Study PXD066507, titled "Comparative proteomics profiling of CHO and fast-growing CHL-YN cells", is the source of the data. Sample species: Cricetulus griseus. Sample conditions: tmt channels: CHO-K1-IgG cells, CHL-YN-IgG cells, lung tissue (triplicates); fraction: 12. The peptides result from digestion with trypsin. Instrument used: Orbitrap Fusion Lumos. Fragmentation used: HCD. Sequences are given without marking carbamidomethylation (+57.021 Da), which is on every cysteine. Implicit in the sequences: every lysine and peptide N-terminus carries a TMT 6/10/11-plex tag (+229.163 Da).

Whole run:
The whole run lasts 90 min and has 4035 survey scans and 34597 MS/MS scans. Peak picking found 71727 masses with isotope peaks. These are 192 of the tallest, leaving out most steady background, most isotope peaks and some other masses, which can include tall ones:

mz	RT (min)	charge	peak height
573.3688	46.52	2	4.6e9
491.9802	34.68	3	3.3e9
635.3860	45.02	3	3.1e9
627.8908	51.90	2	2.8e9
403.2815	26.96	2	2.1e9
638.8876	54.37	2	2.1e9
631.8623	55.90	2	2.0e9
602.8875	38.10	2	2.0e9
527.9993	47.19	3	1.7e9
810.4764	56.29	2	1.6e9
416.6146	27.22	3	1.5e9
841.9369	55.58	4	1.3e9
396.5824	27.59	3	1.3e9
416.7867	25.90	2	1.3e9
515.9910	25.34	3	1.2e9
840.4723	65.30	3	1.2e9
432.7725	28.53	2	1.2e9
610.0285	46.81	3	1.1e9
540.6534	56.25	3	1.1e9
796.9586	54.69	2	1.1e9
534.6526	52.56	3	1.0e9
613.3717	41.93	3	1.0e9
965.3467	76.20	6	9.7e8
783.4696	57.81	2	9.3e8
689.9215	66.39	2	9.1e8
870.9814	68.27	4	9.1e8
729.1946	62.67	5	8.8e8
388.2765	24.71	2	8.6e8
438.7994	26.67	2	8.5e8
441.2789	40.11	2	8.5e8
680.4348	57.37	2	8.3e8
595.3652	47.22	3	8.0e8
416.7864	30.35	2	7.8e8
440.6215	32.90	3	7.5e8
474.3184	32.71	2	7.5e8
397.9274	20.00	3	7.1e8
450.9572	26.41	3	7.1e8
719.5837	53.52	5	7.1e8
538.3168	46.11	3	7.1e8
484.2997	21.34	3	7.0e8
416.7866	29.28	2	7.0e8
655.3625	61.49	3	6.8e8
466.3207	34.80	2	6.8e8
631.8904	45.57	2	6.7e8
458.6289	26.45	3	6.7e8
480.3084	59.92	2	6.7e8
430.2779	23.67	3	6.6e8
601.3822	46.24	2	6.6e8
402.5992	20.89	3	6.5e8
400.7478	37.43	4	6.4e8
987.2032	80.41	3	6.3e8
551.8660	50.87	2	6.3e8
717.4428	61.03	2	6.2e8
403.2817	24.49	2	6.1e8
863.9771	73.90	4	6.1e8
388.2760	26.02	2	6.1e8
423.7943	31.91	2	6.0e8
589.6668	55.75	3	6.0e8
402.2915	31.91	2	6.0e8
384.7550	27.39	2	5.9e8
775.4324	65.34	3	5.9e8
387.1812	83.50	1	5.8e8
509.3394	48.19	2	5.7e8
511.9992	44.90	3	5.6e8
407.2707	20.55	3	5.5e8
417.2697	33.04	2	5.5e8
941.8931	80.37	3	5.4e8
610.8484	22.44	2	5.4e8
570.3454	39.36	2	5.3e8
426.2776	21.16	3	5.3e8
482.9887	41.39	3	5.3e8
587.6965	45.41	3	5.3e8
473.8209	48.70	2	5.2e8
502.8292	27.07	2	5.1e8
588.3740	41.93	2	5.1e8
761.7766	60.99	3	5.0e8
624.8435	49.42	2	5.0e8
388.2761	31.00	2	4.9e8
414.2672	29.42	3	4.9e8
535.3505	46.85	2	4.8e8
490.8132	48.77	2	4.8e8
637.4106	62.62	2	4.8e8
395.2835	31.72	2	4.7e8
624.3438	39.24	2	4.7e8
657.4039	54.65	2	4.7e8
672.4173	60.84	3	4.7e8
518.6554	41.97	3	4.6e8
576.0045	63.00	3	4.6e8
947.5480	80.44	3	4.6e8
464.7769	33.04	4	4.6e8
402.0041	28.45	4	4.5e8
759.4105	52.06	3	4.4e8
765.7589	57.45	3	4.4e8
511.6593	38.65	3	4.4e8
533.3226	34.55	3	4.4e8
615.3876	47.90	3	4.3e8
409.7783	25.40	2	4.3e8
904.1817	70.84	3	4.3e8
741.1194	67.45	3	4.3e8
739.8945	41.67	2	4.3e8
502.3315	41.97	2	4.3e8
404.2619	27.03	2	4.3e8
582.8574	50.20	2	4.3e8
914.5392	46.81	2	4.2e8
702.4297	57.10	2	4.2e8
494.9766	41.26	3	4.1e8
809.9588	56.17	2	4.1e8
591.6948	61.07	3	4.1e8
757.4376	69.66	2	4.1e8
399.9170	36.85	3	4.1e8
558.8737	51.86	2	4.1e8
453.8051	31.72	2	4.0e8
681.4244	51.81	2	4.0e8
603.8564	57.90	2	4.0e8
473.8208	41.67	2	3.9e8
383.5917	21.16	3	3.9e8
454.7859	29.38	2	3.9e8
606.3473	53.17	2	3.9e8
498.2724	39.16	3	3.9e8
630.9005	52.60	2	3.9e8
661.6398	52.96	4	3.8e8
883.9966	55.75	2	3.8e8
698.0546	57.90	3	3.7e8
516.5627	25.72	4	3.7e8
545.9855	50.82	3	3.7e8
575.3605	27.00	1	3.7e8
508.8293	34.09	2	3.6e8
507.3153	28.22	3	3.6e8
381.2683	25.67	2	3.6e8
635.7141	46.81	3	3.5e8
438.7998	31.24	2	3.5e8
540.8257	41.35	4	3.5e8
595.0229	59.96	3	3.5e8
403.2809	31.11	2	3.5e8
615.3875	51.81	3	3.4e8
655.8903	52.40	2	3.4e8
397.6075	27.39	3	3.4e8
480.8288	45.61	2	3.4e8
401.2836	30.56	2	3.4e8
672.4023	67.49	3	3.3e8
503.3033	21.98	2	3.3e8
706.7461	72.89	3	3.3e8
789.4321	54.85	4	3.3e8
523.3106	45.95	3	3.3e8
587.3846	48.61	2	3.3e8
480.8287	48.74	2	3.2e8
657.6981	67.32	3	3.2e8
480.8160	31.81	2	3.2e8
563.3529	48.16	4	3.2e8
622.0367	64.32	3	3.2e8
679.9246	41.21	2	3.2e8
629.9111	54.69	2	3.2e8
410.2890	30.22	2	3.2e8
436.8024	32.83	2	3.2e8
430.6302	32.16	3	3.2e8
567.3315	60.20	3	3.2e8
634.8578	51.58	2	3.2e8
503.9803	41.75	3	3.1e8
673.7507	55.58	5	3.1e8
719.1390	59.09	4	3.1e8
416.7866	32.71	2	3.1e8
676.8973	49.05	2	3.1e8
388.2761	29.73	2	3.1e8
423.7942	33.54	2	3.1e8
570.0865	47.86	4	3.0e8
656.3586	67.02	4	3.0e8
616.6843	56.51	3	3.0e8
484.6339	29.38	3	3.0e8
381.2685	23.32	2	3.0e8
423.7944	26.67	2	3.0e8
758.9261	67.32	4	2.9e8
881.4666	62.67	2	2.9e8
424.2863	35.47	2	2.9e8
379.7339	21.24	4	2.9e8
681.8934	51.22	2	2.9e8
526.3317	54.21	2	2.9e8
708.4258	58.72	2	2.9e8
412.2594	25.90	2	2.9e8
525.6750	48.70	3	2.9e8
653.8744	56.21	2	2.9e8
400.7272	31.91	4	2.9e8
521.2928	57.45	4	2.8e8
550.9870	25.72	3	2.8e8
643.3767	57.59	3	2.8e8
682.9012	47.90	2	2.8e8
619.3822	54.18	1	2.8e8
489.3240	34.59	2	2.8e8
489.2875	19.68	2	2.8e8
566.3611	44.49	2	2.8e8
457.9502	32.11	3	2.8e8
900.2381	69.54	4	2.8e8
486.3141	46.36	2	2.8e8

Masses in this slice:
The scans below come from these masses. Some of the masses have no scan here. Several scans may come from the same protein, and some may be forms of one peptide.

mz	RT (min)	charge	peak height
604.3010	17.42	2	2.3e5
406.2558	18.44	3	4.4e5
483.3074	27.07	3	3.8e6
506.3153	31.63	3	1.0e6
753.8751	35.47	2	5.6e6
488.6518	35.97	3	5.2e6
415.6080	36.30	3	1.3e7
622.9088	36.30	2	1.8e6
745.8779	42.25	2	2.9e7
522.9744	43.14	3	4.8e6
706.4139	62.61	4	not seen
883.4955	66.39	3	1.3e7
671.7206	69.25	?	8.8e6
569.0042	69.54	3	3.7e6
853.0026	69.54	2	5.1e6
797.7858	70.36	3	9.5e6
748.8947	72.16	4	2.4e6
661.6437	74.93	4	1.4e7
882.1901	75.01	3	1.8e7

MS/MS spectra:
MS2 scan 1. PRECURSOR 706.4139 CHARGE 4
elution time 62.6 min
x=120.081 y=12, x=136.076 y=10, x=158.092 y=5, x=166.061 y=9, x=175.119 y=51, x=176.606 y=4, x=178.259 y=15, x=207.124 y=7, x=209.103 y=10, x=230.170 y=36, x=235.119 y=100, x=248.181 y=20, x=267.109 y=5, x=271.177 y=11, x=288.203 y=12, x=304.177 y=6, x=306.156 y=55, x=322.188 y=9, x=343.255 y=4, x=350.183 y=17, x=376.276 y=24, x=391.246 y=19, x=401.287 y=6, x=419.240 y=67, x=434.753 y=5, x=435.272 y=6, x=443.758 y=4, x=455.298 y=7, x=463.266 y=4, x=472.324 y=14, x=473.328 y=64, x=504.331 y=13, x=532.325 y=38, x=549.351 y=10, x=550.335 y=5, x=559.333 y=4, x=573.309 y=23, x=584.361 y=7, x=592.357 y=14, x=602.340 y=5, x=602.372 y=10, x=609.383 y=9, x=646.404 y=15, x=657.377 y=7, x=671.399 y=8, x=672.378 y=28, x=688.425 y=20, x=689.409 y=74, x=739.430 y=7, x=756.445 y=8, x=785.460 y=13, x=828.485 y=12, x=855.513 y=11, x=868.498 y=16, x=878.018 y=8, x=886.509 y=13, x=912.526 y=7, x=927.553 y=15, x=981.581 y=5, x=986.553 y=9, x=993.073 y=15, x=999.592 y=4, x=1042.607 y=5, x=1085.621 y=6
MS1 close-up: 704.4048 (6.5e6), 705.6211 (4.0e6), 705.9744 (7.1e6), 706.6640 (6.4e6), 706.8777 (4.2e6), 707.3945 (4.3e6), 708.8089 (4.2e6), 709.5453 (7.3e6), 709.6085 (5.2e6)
Assignment: DLDVITIPSKDVVMVHEPK
Certainty: near certain, 99%
Alternatives: none found
From: Kinesin-like protein (Kif2a, A0A8C2LI09)
Assigned peaks: 230.17 [intact tag], 376.28 [y1], 473.33 [y2], 573.31 [b3], 584.36 [y3-H2O], 602.37 [y3], 657.38 [int. PSKD], 672.38 [b4], 739.43 [y4], 756.45 [int. PSKDV], 785.46 [b5], 828.49 [b11^2], 855.51 [int. PSKDVV], 868.50 [b6-H2O], 878.02 [b12^2], 886.51 [b6], 912.53 [y12^2], 927.55 [b13^2], 981.58 [b7-H2O], 993.07 [b14^2], 999.59 [b7], 1042.61 [b15^2]

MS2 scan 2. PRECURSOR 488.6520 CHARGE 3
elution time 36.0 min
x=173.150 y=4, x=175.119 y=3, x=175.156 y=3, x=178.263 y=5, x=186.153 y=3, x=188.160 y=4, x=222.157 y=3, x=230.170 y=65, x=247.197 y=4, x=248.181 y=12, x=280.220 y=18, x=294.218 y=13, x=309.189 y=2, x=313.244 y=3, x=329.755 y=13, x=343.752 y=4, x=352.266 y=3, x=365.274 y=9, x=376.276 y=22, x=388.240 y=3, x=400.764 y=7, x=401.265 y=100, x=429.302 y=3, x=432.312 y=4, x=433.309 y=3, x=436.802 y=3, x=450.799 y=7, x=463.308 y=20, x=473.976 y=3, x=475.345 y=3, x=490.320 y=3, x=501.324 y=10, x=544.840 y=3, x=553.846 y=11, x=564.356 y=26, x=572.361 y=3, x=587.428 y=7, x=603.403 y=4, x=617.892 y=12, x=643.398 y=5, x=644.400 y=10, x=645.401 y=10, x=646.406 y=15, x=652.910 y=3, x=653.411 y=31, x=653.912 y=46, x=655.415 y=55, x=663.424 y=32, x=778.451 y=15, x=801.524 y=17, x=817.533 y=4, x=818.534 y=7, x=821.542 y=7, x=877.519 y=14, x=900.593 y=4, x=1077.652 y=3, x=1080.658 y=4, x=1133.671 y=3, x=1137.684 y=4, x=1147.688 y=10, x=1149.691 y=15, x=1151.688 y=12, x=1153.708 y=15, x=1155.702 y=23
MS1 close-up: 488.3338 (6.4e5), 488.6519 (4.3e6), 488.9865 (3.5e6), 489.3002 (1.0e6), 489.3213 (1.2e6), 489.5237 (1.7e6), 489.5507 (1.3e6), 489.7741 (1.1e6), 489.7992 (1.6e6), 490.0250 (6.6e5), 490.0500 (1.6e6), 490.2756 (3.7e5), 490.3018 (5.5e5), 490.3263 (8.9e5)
Assignment: KVDVTSK
Certainty: near certain, 99%
Alternatives: none found
From: Endophilin-A2 (I79_008168, G3HCF8)
Assigned peaks: 230.17 [intact tag], 294.22 [b1^2], 343.75 [b2^2], 376.28 [y1], 401.27 [b3^2], 450.80 [b4^2], 463.31 [y2], 501.32 [b5^2], 544.84 [b6^2], 564.36 [y3], 587.43 [b1], 663.42 [y4], 778.45 [y5], 801.52 [b3], 877.52 [y6], 900.59 [b4]

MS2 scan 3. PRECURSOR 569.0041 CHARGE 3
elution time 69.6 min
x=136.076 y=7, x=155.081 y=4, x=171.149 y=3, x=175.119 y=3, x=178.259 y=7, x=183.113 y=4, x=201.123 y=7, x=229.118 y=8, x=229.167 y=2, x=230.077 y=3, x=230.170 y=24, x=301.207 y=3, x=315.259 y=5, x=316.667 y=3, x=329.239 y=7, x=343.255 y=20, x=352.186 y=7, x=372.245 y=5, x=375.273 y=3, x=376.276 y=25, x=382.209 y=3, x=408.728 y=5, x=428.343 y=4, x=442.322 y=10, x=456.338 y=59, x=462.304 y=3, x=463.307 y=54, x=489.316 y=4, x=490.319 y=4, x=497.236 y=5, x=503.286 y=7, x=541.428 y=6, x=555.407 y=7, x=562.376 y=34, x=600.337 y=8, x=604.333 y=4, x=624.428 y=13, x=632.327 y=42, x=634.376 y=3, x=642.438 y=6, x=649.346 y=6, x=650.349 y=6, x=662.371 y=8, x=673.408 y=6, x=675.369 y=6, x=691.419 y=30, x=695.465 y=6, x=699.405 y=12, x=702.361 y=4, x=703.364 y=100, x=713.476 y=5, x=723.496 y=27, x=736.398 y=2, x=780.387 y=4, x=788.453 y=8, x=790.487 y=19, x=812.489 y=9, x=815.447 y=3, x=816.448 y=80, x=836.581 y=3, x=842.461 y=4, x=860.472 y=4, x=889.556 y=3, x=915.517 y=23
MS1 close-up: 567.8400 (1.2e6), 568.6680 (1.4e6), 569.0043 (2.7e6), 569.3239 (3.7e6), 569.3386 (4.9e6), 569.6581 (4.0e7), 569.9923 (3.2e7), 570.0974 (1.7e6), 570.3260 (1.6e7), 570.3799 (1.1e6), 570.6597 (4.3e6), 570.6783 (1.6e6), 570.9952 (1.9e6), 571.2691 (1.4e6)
Assignment: AAMEALVVEVSK
Certainty: near certain, 99%
Alternatives: none found
From: ATP-dependent RNA helicase A (Dhx9, A0A9J7G2T1)
Assigned peaks: 201.12 [int. VE-CO], 229.12 [int. VE], 230.17 [intact tag], 301.21 [b1], 372.25 [b2], 376.28 [y1], 463.31 [y2], 503.29 [b3], 562.38 [y3], 604.33 [a4], 632.33 [b4], 673.41 [y4-H2O], 675.37 [a5], 691.42 [y4], 703.36 [b5], 788.45 [a6], 790.49 [y5], 816.45 [b6], 889.56 [y6], 915.52 [b7]

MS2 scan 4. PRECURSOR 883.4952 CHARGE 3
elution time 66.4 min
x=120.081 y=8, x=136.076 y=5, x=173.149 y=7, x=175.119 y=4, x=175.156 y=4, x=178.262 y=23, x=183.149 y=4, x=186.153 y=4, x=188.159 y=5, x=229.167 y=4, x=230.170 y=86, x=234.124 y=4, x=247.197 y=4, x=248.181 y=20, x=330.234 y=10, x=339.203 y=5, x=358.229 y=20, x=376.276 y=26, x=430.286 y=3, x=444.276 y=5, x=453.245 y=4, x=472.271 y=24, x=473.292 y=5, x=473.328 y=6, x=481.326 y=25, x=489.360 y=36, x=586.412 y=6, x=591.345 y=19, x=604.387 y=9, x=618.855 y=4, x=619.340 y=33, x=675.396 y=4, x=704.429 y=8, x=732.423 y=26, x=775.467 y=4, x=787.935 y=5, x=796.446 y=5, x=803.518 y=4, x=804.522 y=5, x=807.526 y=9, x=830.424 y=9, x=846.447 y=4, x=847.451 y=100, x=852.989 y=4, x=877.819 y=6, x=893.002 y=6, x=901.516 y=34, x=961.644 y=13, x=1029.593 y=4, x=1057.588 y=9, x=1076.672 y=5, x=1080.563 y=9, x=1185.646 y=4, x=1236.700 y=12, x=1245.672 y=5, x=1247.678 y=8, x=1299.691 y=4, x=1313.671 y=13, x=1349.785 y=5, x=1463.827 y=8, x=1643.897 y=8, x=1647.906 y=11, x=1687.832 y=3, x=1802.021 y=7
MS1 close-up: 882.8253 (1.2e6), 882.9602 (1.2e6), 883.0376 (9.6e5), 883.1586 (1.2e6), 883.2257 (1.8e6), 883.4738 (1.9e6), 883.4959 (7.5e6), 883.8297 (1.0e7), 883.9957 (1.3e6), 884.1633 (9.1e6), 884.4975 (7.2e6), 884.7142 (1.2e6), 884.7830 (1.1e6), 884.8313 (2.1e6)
Assignment: QNFIDPLQNLCDKDLK
Certainty: near certain, 99%
Alternatives: none found
From: Endophilin-A2 (I79_008168, G3HCF8)
Assigned peaks: 120.08 [imm(F)], 230.17 [intact tag], 330.23 [a1], 339.20 [int. PLQ], 358.23 [b1], 376.28 [y1], 444.28 [a2], 453.25 [int. PLQN], 472.27 [b2], 473.29 [int. DK], 481.33 [y4^2], 489.36 [y2], 591.35 [a3], 604.39 [y3], 618.86 [y6^2], 619.34 [b3], 675.40 [y7^2], 704.43 [a4], 732.42 [b4], 787.94 [y9-NH3^2], 796.45 [y9^2], 830.42 [b5-NH3], 847.45 [b5], 852.99 [y10^2], 877.82 [prec-NH3^3], 893.00 [y11-NH3^2], 901.52 [y11^2], 961.64 [y4], 1029.59 [a7], 1057.59 [b7], 1076.67 [y5], 1080.56 [b14^2], 1185.65 [b8], 1236.70 [y6], 1299.69 [b9], 1349.79 [y7], 1463.83 [y8], 1687.83 [b12], 1802.02 [y11]

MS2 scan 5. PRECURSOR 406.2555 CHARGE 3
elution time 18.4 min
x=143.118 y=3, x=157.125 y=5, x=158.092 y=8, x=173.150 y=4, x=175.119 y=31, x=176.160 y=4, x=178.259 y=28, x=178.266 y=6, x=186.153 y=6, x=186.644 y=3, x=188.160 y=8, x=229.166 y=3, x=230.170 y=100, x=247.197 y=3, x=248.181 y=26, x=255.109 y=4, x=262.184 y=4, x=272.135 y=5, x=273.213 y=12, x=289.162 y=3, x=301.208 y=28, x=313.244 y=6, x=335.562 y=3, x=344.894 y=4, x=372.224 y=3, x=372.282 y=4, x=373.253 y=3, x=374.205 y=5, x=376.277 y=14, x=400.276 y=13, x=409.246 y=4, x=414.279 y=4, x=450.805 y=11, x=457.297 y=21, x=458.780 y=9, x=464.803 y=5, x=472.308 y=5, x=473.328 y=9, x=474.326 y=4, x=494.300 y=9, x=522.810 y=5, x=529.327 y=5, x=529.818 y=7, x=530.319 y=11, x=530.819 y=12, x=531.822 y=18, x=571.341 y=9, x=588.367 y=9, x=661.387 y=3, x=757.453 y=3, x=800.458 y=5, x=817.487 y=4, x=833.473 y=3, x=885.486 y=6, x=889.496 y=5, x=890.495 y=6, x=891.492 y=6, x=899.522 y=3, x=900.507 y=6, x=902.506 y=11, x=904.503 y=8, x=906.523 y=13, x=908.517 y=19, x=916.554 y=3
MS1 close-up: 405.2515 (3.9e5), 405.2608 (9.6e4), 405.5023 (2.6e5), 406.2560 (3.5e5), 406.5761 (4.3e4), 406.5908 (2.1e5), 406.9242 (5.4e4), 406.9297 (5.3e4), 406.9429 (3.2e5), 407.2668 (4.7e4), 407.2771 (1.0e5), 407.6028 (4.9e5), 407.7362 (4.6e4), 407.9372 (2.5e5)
Assignment: AVGNKNR
Certainty: near certain, 99%
Alternatives: none found
From: ATP-dependent RNA helicase A (Dhx9, A0A9J7G2T1)
Assigned peaks: 158.09 [y1-NH3], 175.12 [y1], 230.17 [intact tag], 272.14 [y2-NH3], 273.21 [a1], 289.16 [y2], 301.21 [b1], 372.22 [y4-NH3^2], 372.28 [a2], 400.28 [b2], 409.25 [y5^2], 457.30 [b3], 458.78 [y6^2], 464.80 [b5^2], 529.33 [int. GNK], 571.34 [b4], 800.46 [y5-NH3], 817.49 [y5], 899.52 [y6-NH3], 916.55 [y6]

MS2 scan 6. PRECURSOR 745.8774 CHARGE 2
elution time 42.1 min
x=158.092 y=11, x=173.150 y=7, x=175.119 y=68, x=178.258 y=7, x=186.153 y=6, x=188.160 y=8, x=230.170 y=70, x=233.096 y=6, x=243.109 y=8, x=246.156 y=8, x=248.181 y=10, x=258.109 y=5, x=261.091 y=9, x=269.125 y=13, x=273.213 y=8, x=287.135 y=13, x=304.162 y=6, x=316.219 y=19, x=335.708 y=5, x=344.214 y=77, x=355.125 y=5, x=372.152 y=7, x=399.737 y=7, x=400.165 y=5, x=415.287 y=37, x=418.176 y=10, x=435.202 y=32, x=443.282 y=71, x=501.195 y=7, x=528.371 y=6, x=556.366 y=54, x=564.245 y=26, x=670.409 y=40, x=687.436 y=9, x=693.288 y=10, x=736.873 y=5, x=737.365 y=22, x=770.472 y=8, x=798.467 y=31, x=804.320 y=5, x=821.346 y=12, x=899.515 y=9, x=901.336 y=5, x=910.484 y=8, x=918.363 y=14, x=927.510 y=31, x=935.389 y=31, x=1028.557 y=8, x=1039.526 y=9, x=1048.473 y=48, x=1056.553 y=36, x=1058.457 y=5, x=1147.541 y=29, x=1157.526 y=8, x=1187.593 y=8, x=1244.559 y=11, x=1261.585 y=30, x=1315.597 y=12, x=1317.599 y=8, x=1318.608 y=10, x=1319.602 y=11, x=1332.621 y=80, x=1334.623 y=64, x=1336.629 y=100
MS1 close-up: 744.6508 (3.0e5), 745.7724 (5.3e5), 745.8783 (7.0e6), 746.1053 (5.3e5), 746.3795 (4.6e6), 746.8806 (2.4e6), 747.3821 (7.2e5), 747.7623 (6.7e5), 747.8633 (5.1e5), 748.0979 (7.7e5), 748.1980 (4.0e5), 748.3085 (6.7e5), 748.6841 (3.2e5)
Assignment: NVLNQEEMER
Certainty: near certain, 99%
Alternatives: none found
From: Caspase-1 (LOC100759171, A0A8C2LN56)
Assigned peaks: 158.09 [y1-NH3], 175.12 [y1], 230.17 [intact tag], 233.10 [int. EM-CO], 243.11 [int. NQ], 258.11 [int. QE], 261.09 [int. EM], 287.14 [y2-NH3], 304.16 [y2], 316.22 [a1], 344.21 [b1], 372.15 [int. NQE], 415.29 [a2], 418.18 [y3-NH3], 435.20 [y3], 443.28 [b2], 501.20 [int. NQEE], 528.37 [a3], 556.37 [b3], 564.25 [y4], 670.41 [b4], 693.29 [y5], 736.87 [prec-H2O^2], 737.37 [prec-NH3^2], 770.47 [a5], 798.47 [b5], 804.32 [y6-NH3], 821.35 [y6], 899.52 [a6], 910.48 [b6-NH3], 918.36 [y7-NH3], 927.51 [b6], 935.39 [y7], 1028.56 [a7], 1039.53 [b7-NH3], 1048.47 [y8], 1056.55 [b7], 1147.54 [y9], 1187.59 [b8]

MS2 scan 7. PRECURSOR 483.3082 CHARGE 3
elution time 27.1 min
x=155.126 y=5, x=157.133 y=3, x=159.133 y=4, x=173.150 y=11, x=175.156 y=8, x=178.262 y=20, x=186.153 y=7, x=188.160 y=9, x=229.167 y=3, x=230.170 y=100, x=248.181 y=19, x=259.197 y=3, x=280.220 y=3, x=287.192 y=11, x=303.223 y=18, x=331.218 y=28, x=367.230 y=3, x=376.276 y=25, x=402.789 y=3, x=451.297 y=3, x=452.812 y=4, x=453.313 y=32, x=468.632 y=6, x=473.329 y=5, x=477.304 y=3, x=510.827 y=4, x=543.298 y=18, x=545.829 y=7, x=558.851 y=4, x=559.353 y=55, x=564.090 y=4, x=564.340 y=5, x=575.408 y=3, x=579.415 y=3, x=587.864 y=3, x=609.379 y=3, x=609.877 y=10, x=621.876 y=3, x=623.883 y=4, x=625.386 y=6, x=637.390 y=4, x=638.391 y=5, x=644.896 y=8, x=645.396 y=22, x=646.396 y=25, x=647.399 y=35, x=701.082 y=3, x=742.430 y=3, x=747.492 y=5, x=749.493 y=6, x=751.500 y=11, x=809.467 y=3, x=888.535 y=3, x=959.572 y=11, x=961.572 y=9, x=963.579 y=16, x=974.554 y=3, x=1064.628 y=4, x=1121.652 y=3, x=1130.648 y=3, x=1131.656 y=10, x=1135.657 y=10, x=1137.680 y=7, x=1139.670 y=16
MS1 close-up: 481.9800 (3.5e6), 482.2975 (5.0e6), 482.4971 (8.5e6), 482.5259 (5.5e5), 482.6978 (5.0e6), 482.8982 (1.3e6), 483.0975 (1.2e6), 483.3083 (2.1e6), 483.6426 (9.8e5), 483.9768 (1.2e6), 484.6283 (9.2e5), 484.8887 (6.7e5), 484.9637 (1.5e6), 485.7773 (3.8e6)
Assignment: TPDTAKK
Certainty: near certain, 99%
Alternatives: none found
From: Chromatin assembly factor 1 subunit B (Chaf1b, A0A9J7G1Q4)
Assigned peaks: 230.17 [intact tag], 303.22 [a1], 331.22 [b1], 376.28 [y1], 402.79 [y3^2], 453.31 [y4^2], 477.30 [prec-H2O^3], 510.83 [y5^2], 543.30 [b3], 559.35 [y6^2], 742.43 [int. PDTAK]

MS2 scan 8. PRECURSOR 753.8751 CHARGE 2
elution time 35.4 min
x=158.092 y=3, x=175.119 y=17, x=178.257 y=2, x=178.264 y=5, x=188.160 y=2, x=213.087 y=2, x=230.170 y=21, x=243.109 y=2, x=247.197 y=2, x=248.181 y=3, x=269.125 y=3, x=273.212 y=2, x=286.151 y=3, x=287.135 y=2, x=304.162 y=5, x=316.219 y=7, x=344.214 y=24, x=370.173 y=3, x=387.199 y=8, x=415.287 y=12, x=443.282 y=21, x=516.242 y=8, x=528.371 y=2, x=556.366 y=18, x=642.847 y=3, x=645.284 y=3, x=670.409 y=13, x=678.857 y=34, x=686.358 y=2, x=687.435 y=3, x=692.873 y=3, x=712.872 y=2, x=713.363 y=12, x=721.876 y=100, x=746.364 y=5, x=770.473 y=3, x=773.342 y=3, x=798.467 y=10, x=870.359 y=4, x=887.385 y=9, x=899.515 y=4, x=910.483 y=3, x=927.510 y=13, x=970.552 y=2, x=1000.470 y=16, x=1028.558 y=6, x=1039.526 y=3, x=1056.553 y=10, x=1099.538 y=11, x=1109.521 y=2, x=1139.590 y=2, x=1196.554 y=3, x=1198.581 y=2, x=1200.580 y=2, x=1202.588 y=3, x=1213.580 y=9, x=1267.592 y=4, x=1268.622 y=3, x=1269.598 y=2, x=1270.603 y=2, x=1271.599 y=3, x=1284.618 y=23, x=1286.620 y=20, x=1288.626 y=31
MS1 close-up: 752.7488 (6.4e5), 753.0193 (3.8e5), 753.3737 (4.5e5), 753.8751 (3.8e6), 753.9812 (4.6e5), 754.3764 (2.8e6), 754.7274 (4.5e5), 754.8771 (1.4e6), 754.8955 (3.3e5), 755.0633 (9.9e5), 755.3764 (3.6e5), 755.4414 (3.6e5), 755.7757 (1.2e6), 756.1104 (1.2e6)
Compared with scan 6, this peptide measures about 16.00 Da heavier. Shared peaks include scan 6's b2, b3, b4, b5, b6, b7, y1 and y2.
Assignment: NVLNQEEM[Oxidation]ER
Certainty: near certain, 99%
Alternatives: none found
From: Caspase-1 (LOC100759171, A0A8C2LN56)
Assigned peaks: 158.09 [y1-NH3], 175.12 [y1], 230.17 [intact tag], 286.15 [y2-H2O], 287.14 [y2-NH3], 304.16 [y2], 316.22 [a1], 344.21 [b1], 387.20 [y3-CH4SO], 415.29 [a2], 443.28 [b2], 516.24 [y4-CH4SO], 528.37 [a3], 556.37 [b3], 645.28 [y5-CH4SO], 670.41 [b4], 721.88 [prec-CH4SO^2], 770.47 [a5], 773.34 [y6-CH4SO], 798.47 [b5], 887.39 [y7-CH4SO], 899.52 [a6], 910.48 [b6-NH3], 927.51 [b6], 1000.47 [y8-CH4SO], 1028.56 [a7], 1039.53 [b7-NH3], 1056.55 [b7], 1099.54 [y9-CH4SO], 1139.59 [b8-CH4SO]

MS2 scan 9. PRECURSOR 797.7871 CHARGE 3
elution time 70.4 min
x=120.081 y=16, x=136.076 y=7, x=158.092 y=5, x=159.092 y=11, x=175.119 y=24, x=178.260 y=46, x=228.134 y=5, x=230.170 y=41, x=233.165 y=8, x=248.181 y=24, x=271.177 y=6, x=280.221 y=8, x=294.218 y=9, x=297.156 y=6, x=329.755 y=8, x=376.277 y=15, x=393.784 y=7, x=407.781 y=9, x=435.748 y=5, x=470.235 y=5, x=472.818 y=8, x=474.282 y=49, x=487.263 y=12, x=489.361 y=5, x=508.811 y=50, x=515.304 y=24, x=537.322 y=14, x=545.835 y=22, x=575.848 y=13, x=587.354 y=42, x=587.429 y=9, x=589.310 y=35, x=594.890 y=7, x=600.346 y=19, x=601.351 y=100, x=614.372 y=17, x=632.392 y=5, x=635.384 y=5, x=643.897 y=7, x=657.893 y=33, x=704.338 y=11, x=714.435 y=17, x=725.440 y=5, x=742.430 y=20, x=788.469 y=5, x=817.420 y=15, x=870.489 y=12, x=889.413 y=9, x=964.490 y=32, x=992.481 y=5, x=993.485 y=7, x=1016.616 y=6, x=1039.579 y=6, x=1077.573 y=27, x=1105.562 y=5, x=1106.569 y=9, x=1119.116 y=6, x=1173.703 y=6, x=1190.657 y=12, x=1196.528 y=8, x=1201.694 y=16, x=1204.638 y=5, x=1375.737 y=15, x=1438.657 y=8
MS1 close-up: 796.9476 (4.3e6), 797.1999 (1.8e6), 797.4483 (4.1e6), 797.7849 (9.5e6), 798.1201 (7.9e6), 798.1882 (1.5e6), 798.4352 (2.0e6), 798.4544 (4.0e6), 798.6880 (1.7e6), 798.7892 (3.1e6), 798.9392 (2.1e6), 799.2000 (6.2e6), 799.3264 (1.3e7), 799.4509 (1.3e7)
Assignment: KVQSDGQIIFIDDWIR
Certainty: near certain, 99%
Alternatives: none found
From: ATP-dependent RNA helicase A (Dhx9, A0A9J7G2T1)
Assigned peaks: 120.08 [imm(F)], 158.09 [y1-NH3], 159.09 [imm(W)], 175.12 [y1], 228.13 [int. VQ], 230.17 [intact tag], 271.18 [y2-NH3], 294.22 [b1^2], 407.78 [b3^2], 474.28 [y3], 508.81 [b5^2], 537.32 [b6^2], 587.43 [b1], 589.31 [y4], 601.35 [b7^2], 657.89 [b8^2], 704.34 [y5], 714.44 [b9^2], 817.42 [y6], 964.49 [y7], 1016.62 [b5], 1077.57 [y8], 1173.70 [a7], 1190.66 [y9], 1201.69 [b7], 1375.74 [y11]

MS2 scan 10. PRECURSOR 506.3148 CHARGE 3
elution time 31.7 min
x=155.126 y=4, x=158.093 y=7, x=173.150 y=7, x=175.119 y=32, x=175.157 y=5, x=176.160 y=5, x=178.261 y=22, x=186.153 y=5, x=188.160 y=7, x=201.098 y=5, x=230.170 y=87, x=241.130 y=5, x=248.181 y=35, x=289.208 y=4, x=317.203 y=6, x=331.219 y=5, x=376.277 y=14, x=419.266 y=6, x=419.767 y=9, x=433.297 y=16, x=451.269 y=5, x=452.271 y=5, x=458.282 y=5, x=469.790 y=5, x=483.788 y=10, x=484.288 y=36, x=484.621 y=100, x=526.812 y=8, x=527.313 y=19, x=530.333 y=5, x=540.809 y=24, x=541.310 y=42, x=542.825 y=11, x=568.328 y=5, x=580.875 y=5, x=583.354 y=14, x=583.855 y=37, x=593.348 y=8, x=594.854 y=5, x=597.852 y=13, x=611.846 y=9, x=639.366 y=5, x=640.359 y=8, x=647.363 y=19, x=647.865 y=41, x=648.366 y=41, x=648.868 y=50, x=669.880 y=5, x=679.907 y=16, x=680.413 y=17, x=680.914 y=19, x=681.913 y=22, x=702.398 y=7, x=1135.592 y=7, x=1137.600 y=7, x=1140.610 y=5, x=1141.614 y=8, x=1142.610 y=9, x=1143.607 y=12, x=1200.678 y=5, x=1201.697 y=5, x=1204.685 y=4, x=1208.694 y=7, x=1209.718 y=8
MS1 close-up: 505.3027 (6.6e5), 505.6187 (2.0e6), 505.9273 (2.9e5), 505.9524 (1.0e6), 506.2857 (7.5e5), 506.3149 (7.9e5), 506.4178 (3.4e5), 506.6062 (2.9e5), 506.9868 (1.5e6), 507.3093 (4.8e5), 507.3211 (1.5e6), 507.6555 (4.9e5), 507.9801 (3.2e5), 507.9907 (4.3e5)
Assignment: VEKGPDGK
Certainty: very likely, 90%
Alternatives: none found
From: Chromatin assembly factor 1 subunit B (Chaf1b, A0A9J7G1Q4)
Assigned peaks: 230.17 [intact tag], 376.28 [y1], 433.30 [y2], 458.28 [b2], 530.33 [y6^2], 542.83 [b6^2], 594.85 [y7^2], 702.40 [y5]

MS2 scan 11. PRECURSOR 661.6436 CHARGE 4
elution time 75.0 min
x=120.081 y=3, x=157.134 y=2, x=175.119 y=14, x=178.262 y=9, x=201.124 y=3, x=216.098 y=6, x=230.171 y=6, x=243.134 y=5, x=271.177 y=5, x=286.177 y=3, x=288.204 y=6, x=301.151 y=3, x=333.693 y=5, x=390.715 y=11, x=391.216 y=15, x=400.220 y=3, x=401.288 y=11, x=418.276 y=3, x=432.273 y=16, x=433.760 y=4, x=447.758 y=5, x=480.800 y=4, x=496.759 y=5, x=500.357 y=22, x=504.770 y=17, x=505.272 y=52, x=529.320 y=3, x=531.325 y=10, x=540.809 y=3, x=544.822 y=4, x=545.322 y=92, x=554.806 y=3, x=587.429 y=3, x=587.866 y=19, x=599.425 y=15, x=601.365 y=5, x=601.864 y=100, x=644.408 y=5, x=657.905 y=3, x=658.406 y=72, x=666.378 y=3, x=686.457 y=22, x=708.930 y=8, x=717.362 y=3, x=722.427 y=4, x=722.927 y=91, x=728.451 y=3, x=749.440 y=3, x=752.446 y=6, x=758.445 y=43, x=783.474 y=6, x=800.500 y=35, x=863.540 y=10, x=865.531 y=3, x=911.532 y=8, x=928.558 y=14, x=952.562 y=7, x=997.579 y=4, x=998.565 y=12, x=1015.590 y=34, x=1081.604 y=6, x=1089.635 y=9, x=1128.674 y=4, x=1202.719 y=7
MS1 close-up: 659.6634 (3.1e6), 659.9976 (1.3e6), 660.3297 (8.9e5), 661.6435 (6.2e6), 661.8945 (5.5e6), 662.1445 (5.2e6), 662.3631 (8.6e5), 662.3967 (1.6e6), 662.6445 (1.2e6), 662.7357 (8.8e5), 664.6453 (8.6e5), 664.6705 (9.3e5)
Assignment: KFEPEILEAISQNSVVIIR
Certainty: near certain, 99%
Alternatives: none found
From: ATP-dependent RNA helicase A (Dhx9, A0A9J7G2T1)
Assigned peaks: 120.08 [imm(F)], 175.12 [y1], 201.12 [int. IS], 216.10 [int. SQ], 230.17 [intact tag], 243.13 [int. EI], 271.18 [y2-NH3], 286.18 [int. SVV], 288.20 [y2], 301.15 [int. NSV], 400.22 [int. AISQ], 401.29 [y3], 432.27 [b3^2], 480.80 [b4^2], 500.36 [y4], 545.32 [b5^2], 587.43 [b1], 599.43 [y5], 601.86 [b6^2], 658.41 [b7^2], 686.46 [y6], 722.93 [b8^2], 749.44 [b9-H2O^2], 758.45 [b9^2], 783.47 [y7-NH3], 800.50 [y7], 863.54 [b3], 911.53 [y8-NH3], 928.56 [y8], 997.58 [y9-H2O], 998.57 [y9-NH3], 1015.59 [y9], 1089.64 [b5], 1128.67 [y10], 1202.72 [b6]

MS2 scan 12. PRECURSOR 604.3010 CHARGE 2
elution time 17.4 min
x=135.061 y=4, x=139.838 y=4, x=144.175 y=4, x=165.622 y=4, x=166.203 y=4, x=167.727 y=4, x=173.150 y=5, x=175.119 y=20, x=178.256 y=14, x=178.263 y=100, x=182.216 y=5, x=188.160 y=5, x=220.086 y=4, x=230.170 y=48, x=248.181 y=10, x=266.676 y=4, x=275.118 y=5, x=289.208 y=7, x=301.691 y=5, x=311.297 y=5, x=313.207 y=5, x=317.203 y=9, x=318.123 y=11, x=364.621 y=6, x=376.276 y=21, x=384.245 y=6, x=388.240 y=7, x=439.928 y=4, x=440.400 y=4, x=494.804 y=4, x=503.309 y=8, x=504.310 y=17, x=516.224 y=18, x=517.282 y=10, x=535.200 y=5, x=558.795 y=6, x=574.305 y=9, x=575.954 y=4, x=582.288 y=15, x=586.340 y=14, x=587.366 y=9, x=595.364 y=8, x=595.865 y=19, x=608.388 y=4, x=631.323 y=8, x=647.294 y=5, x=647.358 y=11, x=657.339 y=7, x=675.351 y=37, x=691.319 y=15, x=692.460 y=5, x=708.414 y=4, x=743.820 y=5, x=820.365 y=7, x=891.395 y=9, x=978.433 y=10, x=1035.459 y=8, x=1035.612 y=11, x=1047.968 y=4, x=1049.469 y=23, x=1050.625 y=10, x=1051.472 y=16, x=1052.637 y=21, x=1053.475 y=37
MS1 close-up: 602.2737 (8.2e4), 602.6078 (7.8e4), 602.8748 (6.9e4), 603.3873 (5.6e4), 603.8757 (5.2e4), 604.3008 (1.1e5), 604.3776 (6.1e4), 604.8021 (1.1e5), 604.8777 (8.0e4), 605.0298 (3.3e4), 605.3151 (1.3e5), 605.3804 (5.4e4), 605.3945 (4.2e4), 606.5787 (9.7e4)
Assignment: SAEGTPTCR
Certainty: near certain, 99%
Alternatives: none found
From: Chromatin assembly factor 1 subunit B (Chaf1b, A0A9J7G1Q4)
Assigned peaks: 175.12 [y1], 230.17 [intact tag], 289.21 [a1], 317.20 [b1], 318.12 [y2-NH3], 388.24 [b2], 516.22 [y4-NH3], 517.28 [b3], 574.31 [b4], 647.36 [a5], 657.34 [b5-H2O], 675.35 [b5], 691.32 [y6], 820.37 [y7], 891.40 [y8]

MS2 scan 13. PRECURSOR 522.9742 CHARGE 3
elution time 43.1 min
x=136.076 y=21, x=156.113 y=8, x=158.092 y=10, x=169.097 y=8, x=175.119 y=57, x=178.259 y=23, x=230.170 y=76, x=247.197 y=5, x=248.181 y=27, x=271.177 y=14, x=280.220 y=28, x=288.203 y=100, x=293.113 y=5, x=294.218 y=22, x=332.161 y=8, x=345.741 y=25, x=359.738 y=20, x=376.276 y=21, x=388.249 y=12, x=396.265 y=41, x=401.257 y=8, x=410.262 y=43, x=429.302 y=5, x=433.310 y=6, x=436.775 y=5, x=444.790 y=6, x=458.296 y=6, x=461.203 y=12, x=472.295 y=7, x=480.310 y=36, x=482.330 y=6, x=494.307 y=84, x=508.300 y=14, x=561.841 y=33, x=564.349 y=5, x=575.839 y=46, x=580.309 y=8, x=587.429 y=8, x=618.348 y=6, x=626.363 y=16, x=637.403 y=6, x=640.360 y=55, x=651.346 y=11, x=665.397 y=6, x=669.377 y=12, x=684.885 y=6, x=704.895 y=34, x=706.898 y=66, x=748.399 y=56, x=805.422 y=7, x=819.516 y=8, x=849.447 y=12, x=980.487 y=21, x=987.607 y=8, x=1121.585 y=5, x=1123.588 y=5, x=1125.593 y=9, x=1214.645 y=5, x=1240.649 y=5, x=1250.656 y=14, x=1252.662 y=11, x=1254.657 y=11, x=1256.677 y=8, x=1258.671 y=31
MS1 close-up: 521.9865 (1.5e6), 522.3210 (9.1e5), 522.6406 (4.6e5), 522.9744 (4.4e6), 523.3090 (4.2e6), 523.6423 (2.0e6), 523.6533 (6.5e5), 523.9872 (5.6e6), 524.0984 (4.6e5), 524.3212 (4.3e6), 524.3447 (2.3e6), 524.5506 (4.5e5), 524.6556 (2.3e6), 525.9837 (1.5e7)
Assignment: KMTPAYEIR
Certainty: near certain, 99%
Alternatives: none found
From: ATP-dependent RNA helicase A (Dhx9, A0A9J7G2T1)
Assigned peaks: 136.08 [imm(Y)], 158.09 [y1-NH3], 169.10 [int. PA], 175.12 [y1], 230.17 [intact tag], 271.18 [y2-NH3], 288.20 [y2], 293.11 [int. YE], 294.22 [b1^2], 332.16 [int. PAY], 359.74 [b2^2], 401.26 [b3-H2O^2], 410.26 [b3^2], 461.20 [int. PAYE], 494.31 [b5^2], 575.84 [b6^2], 580.31 [y4], 587.43 [b1], 640.36 [b7^2], 651.35 [y5], 748.40 [y6], 819.52 [b3], 849.45 [y7], 980.49 [y8], 987.61 [b5]

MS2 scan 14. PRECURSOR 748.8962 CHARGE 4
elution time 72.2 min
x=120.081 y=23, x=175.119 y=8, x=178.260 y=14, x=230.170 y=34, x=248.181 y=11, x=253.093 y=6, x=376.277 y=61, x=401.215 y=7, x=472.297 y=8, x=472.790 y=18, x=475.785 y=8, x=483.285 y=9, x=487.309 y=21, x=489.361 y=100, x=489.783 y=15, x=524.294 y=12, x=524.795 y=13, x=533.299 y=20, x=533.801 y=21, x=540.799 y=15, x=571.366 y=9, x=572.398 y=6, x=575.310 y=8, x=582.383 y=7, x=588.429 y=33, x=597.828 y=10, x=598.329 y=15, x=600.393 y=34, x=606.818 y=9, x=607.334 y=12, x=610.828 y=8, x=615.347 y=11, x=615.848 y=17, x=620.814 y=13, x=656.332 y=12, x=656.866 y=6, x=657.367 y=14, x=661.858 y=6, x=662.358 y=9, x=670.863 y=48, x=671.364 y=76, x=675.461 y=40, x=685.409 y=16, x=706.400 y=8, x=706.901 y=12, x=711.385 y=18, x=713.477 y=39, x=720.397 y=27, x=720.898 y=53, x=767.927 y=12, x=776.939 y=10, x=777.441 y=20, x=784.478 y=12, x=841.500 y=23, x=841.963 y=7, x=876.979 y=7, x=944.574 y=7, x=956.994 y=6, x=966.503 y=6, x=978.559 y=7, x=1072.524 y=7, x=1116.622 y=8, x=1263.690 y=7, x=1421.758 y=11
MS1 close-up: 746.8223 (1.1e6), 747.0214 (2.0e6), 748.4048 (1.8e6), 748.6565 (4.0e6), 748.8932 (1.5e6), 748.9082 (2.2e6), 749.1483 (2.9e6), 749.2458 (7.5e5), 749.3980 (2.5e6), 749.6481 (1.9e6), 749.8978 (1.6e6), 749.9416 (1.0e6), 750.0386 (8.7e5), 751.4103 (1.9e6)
Assignment: VASILHDDCAFLSAFGDVSKPER
Certainty: near certain, 99%
Alternatives: none found
From: Endoplasmic reticulum resident protein 44 (Erp44, A0A8C2MU28)
Assigned peaks: 120.08 [imm(F)], 175.12 [y1], 230.17 [intact tag], 401.22 [y3], 472.79 [y6^2], 483.29 [b7^2], 487.31 [b3], 540.80 [b8^2], 572.40 [a4], 582.38 [b4-H2O], 600.39 [b4], 620.81 [b9^2], 656.33 [b10^2], 711.39 [y11^2], 713.48 [b5], 767.93 [y12^2], 876.98 [y14^2], 944.57 [y6], 956.99 [y15^2], 1116.62 [y8], 1263.69 [y9], 1421.76 [y11]
Likely co-fragmented peptide: EIVNVGHSFQVLFDDSGNQSVLK (4+), giving 376.28 [y1], 472.30 [b2], 489.36 [y2], 571.37 [b3], 588.43 [y3], 675.46 [y4], 685.41 [b4], 784.48 [b5], 841.50 [b6], 978.56 [b7]

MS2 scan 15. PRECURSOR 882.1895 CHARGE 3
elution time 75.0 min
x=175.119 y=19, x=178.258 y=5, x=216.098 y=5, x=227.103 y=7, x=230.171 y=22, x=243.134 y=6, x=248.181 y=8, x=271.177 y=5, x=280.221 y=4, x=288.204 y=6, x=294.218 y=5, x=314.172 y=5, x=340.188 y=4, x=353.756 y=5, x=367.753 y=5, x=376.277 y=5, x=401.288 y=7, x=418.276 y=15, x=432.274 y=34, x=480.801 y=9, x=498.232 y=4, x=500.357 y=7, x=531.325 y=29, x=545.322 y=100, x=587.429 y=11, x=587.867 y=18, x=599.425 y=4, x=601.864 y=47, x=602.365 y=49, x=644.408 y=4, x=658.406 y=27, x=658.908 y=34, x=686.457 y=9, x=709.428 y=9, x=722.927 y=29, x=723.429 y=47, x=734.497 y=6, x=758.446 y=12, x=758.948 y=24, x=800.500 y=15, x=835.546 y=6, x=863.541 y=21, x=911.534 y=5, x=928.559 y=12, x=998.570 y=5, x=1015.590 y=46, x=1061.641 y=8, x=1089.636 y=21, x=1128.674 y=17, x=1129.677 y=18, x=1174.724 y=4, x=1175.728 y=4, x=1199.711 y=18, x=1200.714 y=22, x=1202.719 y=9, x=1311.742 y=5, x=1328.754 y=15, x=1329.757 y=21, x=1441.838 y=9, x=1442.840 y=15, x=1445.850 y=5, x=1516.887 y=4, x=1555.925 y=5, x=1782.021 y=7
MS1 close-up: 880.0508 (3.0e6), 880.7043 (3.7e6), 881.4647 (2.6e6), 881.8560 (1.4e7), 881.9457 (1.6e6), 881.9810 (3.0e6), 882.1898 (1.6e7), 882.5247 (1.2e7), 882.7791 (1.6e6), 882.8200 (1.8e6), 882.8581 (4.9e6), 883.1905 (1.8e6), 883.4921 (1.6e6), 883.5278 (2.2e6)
Assignment: KFEPEILEAISQNSVVIIR via the M+1 peak
Certainty: near certain, 99%
Alternatives: none found
From: ATP-dependent RNA helicase A (Dhx9, A0A9J7G2T1)
Assigned peaks: 175.12 [y1], 216.10 [int. SQ], 227.10 [int. EP], 230.17 [intact tag], 243.13 [int. EI], 271.18 [y2-NH3], 288.20 [y2], 294.22 [b1^2], 314.17 [int. LEA], 340.19 [int. PEI], 367.75 [b2^2], 401.29 [y3], 432.27 [b3^2], 480.80 [b4^2], 500.36 [y4], 545.32 [b5^2], 587.43 [b1], 599.43 [y5], 601.86 [b6^2], 602.37 [b6^2 isotope], 658.41 [b7^2], 658.91 [b7^2 isotope], 686.46 [y6], 722.93 [b8^2], 723.43 [b8^2 isotope], 734.50 [b2], 758.45 [b9^2], 758.95 [b9^2 isotope], 800.50 [y7], 835.55 [a3], 863.54 [b3], 911.53 [y8-NH3], 928.56 [y8], 998.57 [y9-NH3], 1015.59 [y9], 1061.64 [a5], 1089.64 [b5], 1128.67 [y10], 1129.68 [y10 isotope], 1174.72 [a6], 1175.73 [a6 isotope], 1199.71 [y11], 1200.71 [y11 isotope], 1202.72 [b6], 1328.75 [y12], 1329.76 [y12 isotope], 1441.84 [y13], 1442.84 [y13 isotope]

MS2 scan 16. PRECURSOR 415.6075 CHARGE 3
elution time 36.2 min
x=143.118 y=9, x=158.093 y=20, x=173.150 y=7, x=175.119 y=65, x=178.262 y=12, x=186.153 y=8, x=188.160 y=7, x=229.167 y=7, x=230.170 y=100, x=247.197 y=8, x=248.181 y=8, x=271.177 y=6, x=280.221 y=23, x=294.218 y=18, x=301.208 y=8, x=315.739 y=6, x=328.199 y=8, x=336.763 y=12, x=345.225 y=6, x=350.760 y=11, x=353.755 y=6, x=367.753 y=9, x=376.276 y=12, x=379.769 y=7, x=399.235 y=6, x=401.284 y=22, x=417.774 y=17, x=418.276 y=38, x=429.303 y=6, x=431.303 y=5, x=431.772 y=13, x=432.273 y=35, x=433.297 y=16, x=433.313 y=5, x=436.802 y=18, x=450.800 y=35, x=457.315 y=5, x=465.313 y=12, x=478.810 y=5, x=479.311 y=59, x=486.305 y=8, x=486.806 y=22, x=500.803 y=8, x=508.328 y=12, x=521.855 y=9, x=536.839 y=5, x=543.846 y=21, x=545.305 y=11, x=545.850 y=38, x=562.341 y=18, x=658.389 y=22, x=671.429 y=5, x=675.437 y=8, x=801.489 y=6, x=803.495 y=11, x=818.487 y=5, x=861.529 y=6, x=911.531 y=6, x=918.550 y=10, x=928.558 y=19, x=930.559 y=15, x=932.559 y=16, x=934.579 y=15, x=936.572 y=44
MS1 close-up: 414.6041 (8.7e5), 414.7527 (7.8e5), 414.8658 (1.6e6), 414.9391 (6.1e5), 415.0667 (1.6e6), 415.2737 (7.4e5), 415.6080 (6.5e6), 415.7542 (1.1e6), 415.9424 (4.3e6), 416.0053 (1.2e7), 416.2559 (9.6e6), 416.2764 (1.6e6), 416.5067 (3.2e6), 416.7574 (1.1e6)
Assignment: KLEAGIR
Certainty: near certain, 99%
Alternatives: none found
From: ATP-dependent RNA helicase A (Dhx9, A0A9J7G2T1)
Assigned peaks: 158.09 [y1-NH3], 175.12 [y1], 230.17 [intact tag], 271.18 [y2-NH3], 294.22 [b1^2], 328.20 [y3-NH3], 345.23 [y3], 350.76 [b2^2], 399.24 [y4-NH3], 450.80 [b4^2], 479.31 [b5^2], 545.31 [y5], 658.39 [y6]

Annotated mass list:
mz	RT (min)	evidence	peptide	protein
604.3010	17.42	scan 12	SAEGTPTCR	Chaf1b
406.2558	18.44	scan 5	AVGNKNR	Dhx9
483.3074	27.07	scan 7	TPDTAKK	Chaf1b
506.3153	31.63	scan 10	VEKGPDGK	Chaf1b
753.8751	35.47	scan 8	NVLNQEEM[Oxidation]ER	Caspase-1 (A0A8C2LN56)
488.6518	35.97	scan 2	KVDVTSK	Endophilin-A2 (G3HCF8)
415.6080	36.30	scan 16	KLEAGIR	Dhx9
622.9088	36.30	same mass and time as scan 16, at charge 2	KLEAGIR	Dhx9
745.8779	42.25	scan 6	NVLNQEEMER	Caspase-1 (A0A8C2LN56)
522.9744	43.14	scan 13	KMTPAYEIR	Dhx9
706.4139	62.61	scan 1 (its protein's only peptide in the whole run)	DLDVITIPSKDVVMVHEPK	Kif2a (rests on one peptide)
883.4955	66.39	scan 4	QNFIDPLQNLCDKDLK	Endophilin-A2 (G3HCF8)
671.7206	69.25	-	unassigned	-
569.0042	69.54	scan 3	AAMEALVVEVSK	Dhx9
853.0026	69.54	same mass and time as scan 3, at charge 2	AAMEALVVEVSK	Dhx9
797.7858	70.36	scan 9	KVQSDGQIIFIDDWIR	Dhx9
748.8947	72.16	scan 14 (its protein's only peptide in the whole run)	VASILHDDCAFLSAFGDVSKPER	Erp44 (rests on one peptide)
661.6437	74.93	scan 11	KFEPEILEAISQNSVVIIR	Dhx9
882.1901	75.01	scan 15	KFEPEILEAISQNSVVIIR via the M+1 peak	Dhx9

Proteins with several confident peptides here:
- Scans 2 and 4: 2 peptides of Endophilin-A2 (I79_008168, G3HCF8). These scans cover residues 39-45 and 137-152 of its 368 residues.
- Scans 3, 5, 9, 11, 13, 15 and 16: 6 peptides of ATP-dependent RNA helicase A (Dhx9, A0A9J7G2T1). These scans cover residues 16-31, 396-414, 501-507, 1078-1093 and 1109-1120 of its 1388 residues.
- Scans 7, 10 and 12: 3 peptides of Chromatin assembly factor 1 subunit B (Chaf1b, A0A9J7G1Q4). These scans cover residues 46-53, 401-407 and 422-430 of its 699 residues.